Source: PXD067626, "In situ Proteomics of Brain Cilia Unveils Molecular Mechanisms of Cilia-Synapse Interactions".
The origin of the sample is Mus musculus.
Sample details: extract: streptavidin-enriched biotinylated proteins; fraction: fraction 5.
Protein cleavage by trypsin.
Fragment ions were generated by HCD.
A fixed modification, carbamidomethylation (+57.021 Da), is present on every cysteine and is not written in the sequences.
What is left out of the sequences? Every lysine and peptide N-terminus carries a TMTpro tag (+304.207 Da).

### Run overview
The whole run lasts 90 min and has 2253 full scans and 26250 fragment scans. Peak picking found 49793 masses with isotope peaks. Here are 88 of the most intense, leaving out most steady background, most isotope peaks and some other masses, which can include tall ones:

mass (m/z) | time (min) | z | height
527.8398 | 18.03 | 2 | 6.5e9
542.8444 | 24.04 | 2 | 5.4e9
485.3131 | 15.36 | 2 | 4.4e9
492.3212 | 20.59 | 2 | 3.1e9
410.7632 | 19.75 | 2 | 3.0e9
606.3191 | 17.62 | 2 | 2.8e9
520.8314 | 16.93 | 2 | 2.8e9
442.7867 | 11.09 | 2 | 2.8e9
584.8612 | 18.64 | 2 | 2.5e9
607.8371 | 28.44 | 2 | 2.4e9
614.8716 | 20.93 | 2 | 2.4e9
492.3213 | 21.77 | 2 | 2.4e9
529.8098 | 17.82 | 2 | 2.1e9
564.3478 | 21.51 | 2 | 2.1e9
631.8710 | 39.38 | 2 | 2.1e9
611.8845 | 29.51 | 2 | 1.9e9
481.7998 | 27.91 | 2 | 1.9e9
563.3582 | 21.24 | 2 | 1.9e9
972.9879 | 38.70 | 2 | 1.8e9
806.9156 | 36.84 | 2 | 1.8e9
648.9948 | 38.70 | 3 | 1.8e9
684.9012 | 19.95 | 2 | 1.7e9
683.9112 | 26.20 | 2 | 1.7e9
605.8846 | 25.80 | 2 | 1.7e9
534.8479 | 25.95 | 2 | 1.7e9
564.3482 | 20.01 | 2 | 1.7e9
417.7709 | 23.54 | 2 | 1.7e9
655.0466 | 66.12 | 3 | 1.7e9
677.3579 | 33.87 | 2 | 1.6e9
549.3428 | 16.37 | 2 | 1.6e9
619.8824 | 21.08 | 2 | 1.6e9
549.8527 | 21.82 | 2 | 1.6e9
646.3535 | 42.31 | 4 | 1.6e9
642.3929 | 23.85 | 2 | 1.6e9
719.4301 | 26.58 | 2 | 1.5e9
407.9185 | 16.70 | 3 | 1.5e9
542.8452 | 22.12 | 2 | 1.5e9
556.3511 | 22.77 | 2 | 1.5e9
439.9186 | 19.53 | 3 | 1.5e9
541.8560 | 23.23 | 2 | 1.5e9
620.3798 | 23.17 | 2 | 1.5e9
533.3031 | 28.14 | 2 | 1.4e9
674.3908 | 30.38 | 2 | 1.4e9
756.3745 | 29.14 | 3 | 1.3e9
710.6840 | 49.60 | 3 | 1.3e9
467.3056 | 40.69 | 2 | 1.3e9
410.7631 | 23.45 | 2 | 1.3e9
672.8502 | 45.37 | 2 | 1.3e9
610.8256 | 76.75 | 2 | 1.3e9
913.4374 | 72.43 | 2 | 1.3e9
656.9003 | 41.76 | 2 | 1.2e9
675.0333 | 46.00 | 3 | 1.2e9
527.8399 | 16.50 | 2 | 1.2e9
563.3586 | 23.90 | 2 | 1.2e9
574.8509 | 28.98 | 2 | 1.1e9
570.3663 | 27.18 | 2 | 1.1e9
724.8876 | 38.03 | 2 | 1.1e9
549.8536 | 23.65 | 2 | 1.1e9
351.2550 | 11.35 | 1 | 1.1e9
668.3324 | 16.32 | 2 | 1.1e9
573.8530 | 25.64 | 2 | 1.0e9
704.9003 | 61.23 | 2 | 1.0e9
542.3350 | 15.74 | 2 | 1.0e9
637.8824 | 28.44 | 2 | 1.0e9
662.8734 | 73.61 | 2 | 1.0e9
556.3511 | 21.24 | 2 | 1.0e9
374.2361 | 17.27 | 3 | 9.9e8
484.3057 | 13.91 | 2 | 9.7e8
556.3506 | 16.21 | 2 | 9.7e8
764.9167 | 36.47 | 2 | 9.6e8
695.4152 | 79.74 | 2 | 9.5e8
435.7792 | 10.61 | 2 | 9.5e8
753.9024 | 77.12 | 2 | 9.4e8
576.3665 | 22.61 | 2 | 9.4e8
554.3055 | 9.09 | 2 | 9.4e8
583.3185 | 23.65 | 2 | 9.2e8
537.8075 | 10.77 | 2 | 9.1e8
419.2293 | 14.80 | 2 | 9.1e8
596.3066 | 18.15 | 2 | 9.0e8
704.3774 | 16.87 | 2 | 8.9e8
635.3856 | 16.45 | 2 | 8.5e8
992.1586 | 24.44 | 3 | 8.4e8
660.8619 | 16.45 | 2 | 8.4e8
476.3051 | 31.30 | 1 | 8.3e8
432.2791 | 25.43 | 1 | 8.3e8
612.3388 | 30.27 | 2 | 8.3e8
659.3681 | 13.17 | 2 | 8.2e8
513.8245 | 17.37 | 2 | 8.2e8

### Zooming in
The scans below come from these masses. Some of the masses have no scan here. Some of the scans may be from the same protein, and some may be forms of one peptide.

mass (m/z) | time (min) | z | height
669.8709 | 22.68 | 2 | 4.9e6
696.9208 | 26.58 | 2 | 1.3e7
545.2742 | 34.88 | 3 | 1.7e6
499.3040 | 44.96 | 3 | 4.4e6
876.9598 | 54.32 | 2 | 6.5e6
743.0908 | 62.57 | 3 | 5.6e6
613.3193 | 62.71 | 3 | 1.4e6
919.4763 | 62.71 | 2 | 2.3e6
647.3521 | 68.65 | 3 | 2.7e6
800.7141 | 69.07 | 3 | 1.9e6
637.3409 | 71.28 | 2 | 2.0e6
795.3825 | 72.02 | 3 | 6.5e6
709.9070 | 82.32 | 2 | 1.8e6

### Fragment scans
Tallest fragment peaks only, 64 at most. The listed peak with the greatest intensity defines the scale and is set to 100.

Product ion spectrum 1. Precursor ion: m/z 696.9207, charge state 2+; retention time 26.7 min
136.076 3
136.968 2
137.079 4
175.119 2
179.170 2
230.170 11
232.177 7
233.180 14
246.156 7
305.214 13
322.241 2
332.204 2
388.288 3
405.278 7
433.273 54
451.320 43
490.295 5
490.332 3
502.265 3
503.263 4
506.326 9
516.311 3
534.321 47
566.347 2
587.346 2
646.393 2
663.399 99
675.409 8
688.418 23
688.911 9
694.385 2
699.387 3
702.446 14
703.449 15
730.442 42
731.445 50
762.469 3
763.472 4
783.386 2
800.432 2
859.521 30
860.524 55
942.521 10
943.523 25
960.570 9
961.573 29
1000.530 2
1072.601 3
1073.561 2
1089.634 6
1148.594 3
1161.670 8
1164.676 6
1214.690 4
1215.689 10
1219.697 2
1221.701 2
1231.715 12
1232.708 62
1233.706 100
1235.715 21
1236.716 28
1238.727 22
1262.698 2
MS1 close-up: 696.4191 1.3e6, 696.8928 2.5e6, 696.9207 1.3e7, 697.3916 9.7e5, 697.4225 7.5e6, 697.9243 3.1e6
Fragment matches: 305.214 is intact tag; 405.278 is a1; 433.273 is b1; 451.320 is y1; 506.326 is a2; 516.311 is b2-H2O; 534.321 is b2; 566.347 is y2; 663.399 is y3; 702.446 is a4; 730.442 is b4; 762.469 is y4; 859.521 is y5; 942.521 is b6; 960.570 is y6
Assignment: QTPVPDK [0.99]

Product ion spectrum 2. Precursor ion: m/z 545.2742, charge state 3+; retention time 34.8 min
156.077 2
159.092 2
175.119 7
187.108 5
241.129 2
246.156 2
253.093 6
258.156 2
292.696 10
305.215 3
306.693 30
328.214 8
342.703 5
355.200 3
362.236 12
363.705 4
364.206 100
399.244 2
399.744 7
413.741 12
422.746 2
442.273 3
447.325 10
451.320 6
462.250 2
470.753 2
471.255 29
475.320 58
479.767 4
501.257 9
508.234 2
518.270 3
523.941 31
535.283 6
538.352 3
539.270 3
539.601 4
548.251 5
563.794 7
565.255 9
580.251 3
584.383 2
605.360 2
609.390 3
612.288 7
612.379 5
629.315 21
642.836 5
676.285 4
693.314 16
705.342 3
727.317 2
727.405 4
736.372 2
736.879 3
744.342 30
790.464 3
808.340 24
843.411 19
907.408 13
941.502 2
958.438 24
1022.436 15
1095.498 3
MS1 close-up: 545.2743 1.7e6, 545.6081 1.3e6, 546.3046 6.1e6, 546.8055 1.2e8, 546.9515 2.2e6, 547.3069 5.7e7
Fragment matches: 159.092 is Imm-W; 175.119 is y1; 253.093 is HD internal; 258.156 is y2-CH4SO; 305.215 is intact tag; 306.693 is b3++; 355.200 is b4-H2O++; 362.236 is b1; 364.206 is b4++; 413.741 is b5++; 447.325 is a2; 462.250 is b6-H2O++; 471.255 is b6++; 475.320 is b2; 501.257 is y4-CH4SO; 508.234 is y3; 523.941 is parent-CH4SO+++; 535.283 is b7++; 539.270 is parent-H2O+++; 539.601 is parent-NH3+++; 548.251 is y9-CH4SO++; 563.794 is b8++; 565.255 is y4; 580.251 is y9++; 584.383 is a3; 612.379 is b3; 629.315 is y5-CH4SO; 676.285 is y5-NH3; 693.314 is y5; 727.405 is b4; 744.342 is y6-CH4SO; 808.340 is y6; 843.411 is y7-CH4SO; 907.408 is y7; 941.502 is b6; 958.438 is y8-CH4SO; 1022.436 is y8; 1095.498 is y9-CH4SO
Assignment: GLHDVDQGWM[+15.9949]R [0.95]

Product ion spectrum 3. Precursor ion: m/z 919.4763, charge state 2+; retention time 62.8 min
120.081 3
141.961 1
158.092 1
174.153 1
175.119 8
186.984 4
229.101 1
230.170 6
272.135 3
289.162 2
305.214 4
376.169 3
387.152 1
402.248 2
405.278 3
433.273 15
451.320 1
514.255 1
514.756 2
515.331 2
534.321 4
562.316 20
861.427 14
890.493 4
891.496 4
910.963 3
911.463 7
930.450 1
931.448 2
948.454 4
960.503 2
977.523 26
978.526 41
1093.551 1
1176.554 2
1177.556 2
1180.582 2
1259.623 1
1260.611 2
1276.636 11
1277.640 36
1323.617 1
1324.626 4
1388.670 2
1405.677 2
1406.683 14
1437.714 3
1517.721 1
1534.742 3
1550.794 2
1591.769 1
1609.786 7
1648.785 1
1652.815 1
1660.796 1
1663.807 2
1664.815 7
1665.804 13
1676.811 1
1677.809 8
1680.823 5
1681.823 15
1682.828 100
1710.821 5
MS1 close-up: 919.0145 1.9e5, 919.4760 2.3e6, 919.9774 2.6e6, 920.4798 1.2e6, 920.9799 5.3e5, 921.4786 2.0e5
Fragment matches: 120.081 is Imm-F; 158.092 is y1-NH3; 175.119 is y1; 272.135 is y2-NH3; 289.162 is y2; 305.214 is intact tag; 376.169 is PMF internal; 387.152 is PSDS internal; 402.248 is y3; 405.278 is a1; 433.273 is b1; 515.331 is y4; 534.321 is a2; 562.316 is b2; 861.427 is b5; 890.493 is y7; 910.963 is parent-NH3++; 911.463 is parent-NH3++ isotope; 930.450 is b6-H2O; 948.454 is b6; 960.503 is y8-NH3; 977.523 is y8; 1176.554 is b8; 1177.556 is b8 isotope; 1276.636 is y11; 1323.617 is b9; 1405.677 is y12
Assignment: QEPSDSPMFIINR [0.99]

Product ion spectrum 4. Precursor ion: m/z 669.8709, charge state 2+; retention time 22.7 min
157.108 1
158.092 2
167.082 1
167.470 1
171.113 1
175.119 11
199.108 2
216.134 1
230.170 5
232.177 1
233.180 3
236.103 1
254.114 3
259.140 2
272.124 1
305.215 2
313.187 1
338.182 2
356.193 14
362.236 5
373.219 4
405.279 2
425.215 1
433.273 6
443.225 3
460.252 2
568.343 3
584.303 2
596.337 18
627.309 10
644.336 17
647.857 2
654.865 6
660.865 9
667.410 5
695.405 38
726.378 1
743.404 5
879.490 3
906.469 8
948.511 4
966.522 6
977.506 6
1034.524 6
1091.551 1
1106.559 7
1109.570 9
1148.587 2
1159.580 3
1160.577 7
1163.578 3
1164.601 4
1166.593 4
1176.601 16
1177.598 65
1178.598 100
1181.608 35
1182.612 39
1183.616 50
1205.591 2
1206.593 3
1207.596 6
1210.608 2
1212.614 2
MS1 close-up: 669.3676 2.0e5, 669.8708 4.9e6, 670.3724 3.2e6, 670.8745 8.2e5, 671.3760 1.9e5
Fragment matches: 157.108 is y1-H2O; 158.092 is y1-NH3; 175.119 is y1; 254.114 is PSS-H2O internal; 259.140 is y2-NH3; 272.124 is PSS internal; 305.215 is intact tag; 356.193 is y3-NH3; 362.236 is b1; 373.219 is y3; 405.279 is a2; 433.273 is b2; 443.225 is y4-NH3; 460.252 is y4; 568.343 is a3; 596.337 is b3; 627.309 is y6-NH3; 644.336 is y6; 660.865 is parent-H2O++; 667.410 is a4; 695.405 is b4; 726.378 is y7-NH3; 743.404 is y7; 879.490 is b6; 906.469 is y8; 948.511 is b7-H2O; 966.522 is b7; 977.506 is y9
Assignment: GAYVPSSPTR [0.99]

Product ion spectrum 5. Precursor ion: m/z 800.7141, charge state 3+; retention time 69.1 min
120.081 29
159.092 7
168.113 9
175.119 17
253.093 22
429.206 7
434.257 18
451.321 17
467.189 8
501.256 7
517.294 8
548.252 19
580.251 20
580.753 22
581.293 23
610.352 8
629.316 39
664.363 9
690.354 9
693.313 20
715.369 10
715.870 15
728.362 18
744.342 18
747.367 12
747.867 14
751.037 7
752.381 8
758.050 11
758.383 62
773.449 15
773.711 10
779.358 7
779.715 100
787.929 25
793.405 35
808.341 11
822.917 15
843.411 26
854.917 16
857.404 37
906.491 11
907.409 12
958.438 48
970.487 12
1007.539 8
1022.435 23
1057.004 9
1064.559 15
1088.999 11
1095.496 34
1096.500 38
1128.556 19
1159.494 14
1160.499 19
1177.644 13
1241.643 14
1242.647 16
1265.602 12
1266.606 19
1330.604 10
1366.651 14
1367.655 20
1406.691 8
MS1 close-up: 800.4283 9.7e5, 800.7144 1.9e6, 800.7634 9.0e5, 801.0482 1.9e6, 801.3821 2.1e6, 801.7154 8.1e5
Compared with scan 2, the neutral mass is about 766.32 Da heavier. Shared peaks include that scan's y1, y5, y6, y7, y8 and y9++. Shifted by that mass, divided by the ion's charge: that scan's b1 to 1128.556 (b7 here), b2 to 1241.643 (b8 here), b4++ to 747.367 (b10++ here).
Fragment matches: 120.081 is Imm-F; 159.092 is Imm-W; 175.119 is y1; 434.257 is b1; 467.189 is HDVD internal; 501.256 is y4-CH4SO; 517.294 is b2-CH4SO; 548.252 is y9-CH4SO++; 580.251 is y9++; 580.753 is y9++ isotope; 581.293 is b2; 629.316 is y5-CH4SO; 664.363 is b3-CH4SO; 693.313 is y5; 728.362 is b3; 744.342 is y6-CH4SO; 747.367 is b10++; 747.867 is b10++ isotope; 793.405 is b4-CH4SO; 808.341 is y6; 843.411 is y7-CH4SO; 857.404 is b4; 906.491 is b5-CH4SO; 907.409 is y7; 958.438 is y8-CH4SO; 970.487 is b5; 1007.539 is b6-CH4SO; 1022.435 is y8; 1064.559 is b7-CH4SO; 1095.496 is y9-CH4SO; 1096.500 is y9-CH4SO isotope; 1128.556 is b7; 1159.494 is y9; 1160.499 is y9 isotope; 1177.644 is b8-CH4SO; 1241.643 is b8; 1242.647 is b8 isotope; 1265.602 is y11-CH4SO; 1366.651 is y12-CH4SO; 1367.655 is y12-CH4SO isotope
Assignment: EM[+15.9949]FEITGLHDVDQGWM[+15.9949]R [0.99]

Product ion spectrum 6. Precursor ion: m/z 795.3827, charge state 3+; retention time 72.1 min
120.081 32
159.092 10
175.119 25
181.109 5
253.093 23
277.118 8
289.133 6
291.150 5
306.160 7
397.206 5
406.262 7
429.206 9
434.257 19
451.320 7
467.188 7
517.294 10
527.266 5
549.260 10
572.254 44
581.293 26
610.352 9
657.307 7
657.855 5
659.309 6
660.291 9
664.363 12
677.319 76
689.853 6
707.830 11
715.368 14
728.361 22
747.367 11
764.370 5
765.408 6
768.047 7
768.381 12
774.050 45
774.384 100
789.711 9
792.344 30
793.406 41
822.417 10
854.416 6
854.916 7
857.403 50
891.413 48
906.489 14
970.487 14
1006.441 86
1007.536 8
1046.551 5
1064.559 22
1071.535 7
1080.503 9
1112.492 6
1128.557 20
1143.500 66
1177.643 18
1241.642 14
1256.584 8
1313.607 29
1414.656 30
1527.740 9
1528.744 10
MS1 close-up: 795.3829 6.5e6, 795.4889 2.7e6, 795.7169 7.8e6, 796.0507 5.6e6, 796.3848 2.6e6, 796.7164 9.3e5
Relative to scan 5, the neutral mass is about 15.99 Da lighter. The peaks in common include that scan's b2, b3, b4, b5, b7, b8, b10++ and y1. Shifted by that mass: that scan's y5 to 677.319, y6 to 792.344, y7 to 891.413, y8 to 1006.441, y9 to 1143.500.
Fragment matches: 120.081 is Imm-F; 159.092 is Imm-W; 175.119 is y1; 253.093 is HD internal; 277.118 is FE internal; 289.133 is y2-NH3; 306.160 is y2; 406.262 is a1; 434.257 is b1; 467.188 is HDVD internal; 517.294 is b2-CH4SO; 549.260 is y4; 572.254 is y9++; 581.293 is b2; 657.307 is y11++; 660.291 is y5-NH3; 664.363 is b3-CH4SO; 677.319 is y5; 689.853 is b9++; 707.830 is y12++; 728.361 is b3; 747.367 is b10++; 764.370 is y13++; 774.050 is parent-CH4SO+++; 774.384 is parent-CH4SO+++ isotope; 789.711 is parent-NH3+++; 792.344 is y6; 793.406 is b4-CH4SO; 854.416 is b12++; 854.916 is b12++ isotope; 857.403 is b4; 891.413 is y7; 906.489 is b5-CH4SO; 970.487 is b5; 1006.441 is y8; 1007.536 is b6-CH4SO; 1064.559 is b7-CH4SO; 1071.535 is b6; 1128.557 is b7; 1143.500 is y9; 1177.643 is b8-CH4SO; 1241.642 is b8; 1256.584 is y10; 1313.607 is y11; 1414.656 is y12; 1527.740 is y13; 1528.744 is y13 isotope
Assignment: EM[+15.9949]FEITGLHDVDQGWMR [0.99]

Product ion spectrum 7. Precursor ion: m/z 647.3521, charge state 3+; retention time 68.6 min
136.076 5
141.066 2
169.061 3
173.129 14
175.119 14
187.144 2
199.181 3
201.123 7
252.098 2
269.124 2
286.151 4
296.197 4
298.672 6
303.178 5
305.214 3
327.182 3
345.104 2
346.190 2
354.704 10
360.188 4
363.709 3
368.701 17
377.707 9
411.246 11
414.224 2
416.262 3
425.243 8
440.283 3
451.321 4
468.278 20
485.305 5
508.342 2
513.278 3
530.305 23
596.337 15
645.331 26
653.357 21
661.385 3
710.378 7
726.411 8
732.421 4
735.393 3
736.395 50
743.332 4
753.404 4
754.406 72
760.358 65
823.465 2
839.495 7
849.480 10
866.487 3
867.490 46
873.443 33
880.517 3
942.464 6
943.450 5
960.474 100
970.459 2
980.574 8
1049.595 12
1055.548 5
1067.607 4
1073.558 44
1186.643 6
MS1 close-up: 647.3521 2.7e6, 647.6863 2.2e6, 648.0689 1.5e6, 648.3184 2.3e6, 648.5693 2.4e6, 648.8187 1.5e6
Fragment matches: 136.076 is Imm-Y; 173.129 is LS-CO internal; 175.119 is y1; 201.123 is LS internal; 286.151 is y2-NH3; 303.178 is y2; 305.214 is intact tag; 345.104 is DDN internal; 416.262 is y3; 440.283 is a1; 468.278 is b1; 513.278 is y4-NH3; 530.305 is y4; 596.337 is b2; 645.331 is y5; 653.357 is b3; 726.411 is a4; 736.395 is b4-H2O; 743.332 is y6-NH3; 754.406 is b4; 760.358 is y6; 839.495 is a5; 849.480 is b5-H2O; 867.490 is b5; 873.443 is y7; 942.464 is y8-H2O; 943.450 is y8-NH3; 960.474 is y8; 980.574 is b6; 1049.595 is b7-H2O; 1055.548 is y9-H2O; 1067.607 is b7; 1073.558 is y9; 1186.643 is y10
Assignment: YQGTILSIDDNLQR [0.99]

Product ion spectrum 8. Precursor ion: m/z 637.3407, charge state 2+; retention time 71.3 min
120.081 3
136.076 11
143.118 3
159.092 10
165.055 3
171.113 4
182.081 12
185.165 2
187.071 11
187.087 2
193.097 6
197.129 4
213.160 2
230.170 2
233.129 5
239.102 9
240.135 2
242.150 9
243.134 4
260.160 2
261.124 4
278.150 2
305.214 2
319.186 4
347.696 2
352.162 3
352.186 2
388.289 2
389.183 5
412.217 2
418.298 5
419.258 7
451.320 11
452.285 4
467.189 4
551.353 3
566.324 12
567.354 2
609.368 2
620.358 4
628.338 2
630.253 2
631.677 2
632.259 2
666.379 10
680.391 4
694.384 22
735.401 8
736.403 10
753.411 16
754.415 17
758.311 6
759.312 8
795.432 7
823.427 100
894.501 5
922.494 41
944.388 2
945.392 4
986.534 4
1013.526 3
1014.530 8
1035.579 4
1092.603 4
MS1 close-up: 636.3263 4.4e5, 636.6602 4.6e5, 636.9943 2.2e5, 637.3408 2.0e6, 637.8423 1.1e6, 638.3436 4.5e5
Fragment matches: 120.081 is Imm-F; 136.076 is Imm-Y; 143.118 is LG-CO internal; 171.113 is LG internal; 182.081 is y1; 185.165 is VL-CO internal; 187.071 is GE internal; 213.160 is VL internal; 239.102 is y2; 305.214 is intact tag; 352.186 is y3; 419.258 is b1; 566.324 is b2; 609.368 is a3; 628.338 is parent-H2O++; 694.384 is b4; 795.432 is a5; 823.427 is b5; 894.501 is a6; 922.494 is b6; 1035.579 is b7; 1092.603 is b8
Assignment: NFAGEVLGY [0.99]

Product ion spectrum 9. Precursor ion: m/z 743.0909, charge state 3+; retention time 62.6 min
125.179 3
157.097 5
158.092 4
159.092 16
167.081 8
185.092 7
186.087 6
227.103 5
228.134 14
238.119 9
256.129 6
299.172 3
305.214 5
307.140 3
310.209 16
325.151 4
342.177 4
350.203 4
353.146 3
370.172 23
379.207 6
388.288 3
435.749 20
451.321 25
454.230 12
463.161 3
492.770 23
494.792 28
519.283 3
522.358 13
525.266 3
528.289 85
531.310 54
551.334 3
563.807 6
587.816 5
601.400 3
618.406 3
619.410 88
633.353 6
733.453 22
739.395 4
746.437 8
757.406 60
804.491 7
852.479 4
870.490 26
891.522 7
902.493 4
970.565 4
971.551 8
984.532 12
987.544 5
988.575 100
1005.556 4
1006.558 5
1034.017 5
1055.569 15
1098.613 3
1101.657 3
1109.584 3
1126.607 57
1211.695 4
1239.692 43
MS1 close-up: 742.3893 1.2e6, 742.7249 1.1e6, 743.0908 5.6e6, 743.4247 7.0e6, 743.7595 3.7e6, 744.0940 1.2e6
Fragment matches: 157.097 is PS-CO internal; 158.092 is NA-CO internal; 167.081 is PS-H2O internal; 185.092 is PS internal; 186.087 is NA internal; 227.103 is EP internal; 228.134 is LN internal; 238.119 is PSA-H2O internal; 256.129 is PSA internal; 299.172 is LNA internal; 305.214 is intact tag; 310.209 is y3++; 370.172 is PSAN internal; 451.321 is y1; 454.230 is PELN internal; 494.792 is y7++; 522.358 is y2; 525.266 is PELNA internal; 531.310 is b2; 551.334 is y8++; 601.400 is y3-H2O; 619.410 is y3; 733.453 is y4; 739.395 is b4-H2O; 757.406 is b4; 804.491 is y5; 852.479 is b5-H2O; 870.490 is b5; 891.522 is y6; 970.565 is y7-H2O; 971.551 is y7-NH3; 984.532 is b6; 988.575 is y7; 1055.569 is b7; 1098.613 is a8; 1101.657 is y8; 1109.584 is b8-NH3; 1126.607 is b8; 1211.695 is a9; 1239.692 is b9
Assignment: PEPELNAAIPSANPAK [0.99]

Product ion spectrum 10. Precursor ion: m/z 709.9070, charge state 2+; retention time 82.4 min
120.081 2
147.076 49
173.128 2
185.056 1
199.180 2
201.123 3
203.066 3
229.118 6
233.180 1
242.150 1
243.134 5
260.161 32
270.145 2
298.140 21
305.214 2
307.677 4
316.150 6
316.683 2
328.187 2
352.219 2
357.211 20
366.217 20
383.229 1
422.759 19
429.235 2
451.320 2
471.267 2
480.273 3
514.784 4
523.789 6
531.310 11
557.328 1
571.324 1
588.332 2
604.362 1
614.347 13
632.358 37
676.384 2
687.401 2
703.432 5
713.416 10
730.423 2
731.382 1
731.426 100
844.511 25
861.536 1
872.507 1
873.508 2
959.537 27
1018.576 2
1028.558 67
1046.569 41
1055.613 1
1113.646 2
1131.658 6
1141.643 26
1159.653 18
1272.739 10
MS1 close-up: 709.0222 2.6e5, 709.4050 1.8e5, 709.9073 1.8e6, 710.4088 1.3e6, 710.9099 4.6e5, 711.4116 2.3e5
Fragment matches: 147.076 is y1; 173.128 is TV-CO internal; 185.056 is DS-H2O internal; 201.123 is TV internal; 203.066 is DS internal; 229.118 is ID internal; 242.150 is y2-H2O; 243.134 is y2-NH3; 260.161 is y2; 298.140 is IDS-H2O internal; 305.214 is intact tag; 316.150 is IDS internal; 328.187 is VID internal; 429.235 is TVID internal; 531.310 is b2; 604.362 is a3; 614.347 is b3-H2O; 632.358 is b3; 703.432 is a4; 713.416 is b4-H2O; 731.426 is b4; 844.511 is b5; 959.537 is b6; 1018.576 is a7; 1028.558 is b7-H2O; 1046.569 is b7; 1131.658 is a8; 1141.643 is b8-H2O; 1159.653 is b8; 1272.739 is b9
Assignment: PETVIDSLLQ [0.99]

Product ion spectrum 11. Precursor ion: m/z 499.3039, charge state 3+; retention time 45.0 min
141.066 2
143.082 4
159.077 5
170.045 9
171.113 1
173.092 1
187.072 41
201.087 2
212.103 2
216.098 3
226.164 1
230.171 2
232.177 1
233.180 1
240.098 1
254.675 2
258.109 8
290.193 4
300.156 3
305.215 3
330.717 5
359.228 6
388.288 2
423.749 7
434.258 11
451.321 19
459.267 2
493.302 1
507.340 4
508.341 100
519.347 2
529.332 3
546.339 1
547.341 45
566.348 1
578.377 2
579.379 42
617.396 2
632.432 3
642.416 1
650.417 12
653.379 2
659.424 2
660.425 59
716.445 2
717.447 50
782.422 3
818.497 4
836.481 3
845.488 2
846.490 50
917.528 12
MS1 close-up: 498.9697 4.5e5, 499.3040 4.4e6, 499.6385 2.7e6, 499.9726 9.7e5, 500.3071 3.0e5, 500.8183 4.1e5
Fragment matches: 143.082 is AA internal; 159.077 is GE-CO internal; 171.113 is IG internal; 173.092 is EA-CO internal; 187.072 is GE internal; 201.087 is EA internal; 226.164 is y1++; 240.098 is GEA-H2O internal; 254.675 is y2++; 258.109 is GEA internal; 290.193 is y3++; 300.156 is IGE internal; 305.215 is intact tag; 434.258 is b1; 451.321 is y1; 493.302 is parent-H2O+++; 508.341 is y2; 519.347 is a2; 529.332 is b2-H2O; 547.341 is b2; 579.379 is y3; 632.432 is a3; 642.416 is b3-H2O; 650.417 is y4; 660.425 is b3; 717.447 is b4; 818.497 is a5; 836.481 is y6; 846.490 is b5; 917.528 is b6
Assignment: ELIGEAAGK [0.99]

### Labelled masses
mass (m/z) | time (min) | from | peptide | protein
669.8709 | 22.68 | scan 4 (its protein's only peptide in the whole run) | GAYVPSSPTR | Wipi2 (rests on one peptide)
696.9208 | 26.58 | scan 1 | QTPVPDK | Kif3a
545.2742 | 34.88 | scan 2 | GLHDVDQGWM[+15.9949]R | Chid1
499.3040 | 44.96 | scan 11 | ELIGEAAGK | Asl
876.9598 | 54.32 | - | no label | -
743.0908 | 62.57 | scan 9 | PEPELNAAIPSANPAK | Pdcd6ip
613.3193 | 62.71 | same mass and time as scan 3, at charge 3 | QEPSDSPMFIINR | DSG1 of Homo sapiens (or a close relative), a contaminant
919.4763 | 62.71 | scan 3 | QEPSDSPMFIINR | DSG1 of Homo sapiens (or a close relative), a contaminant
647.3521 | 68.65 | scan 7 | YQGTILSIDDNLQR | DSG1 of Homo sapiens, a contaminant
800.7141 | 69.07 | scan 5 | EM[+15.9949]FEITGLHDVDQGWM[+15.9949]R | Chid1
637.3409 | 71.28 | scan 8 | NFAGEVLGY | Chid1
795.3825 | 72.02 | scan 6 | EM[+15.9949]FEITGLHDVDQGWMR | Chid1
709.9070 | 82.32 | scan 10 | PETVIDSLLQ | Kif3a

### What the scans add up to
- Scans 1 and 10: 2 peptides of Kinesin-like protein KIF3A (Kif3a, P28741). These scans cover residues 634-640 and 692-701 of its 701 residues.
- Scans 2, 5, 6 and 8: 3 peptides of Chitinase domain-containing protein 1 (Chid1, Q922Q9). These scans cover residues 76-84 and 119-135 of its 393 residues.
- Scans 3 and 7: 2 peptides of Desmoglein-1 (DSG1, Q02413, Homo sapiens), a common contaminant. These scans cover residues 201-213 and 460-473 of its 1049 residues. 1 of the peptides could also come from a close relative.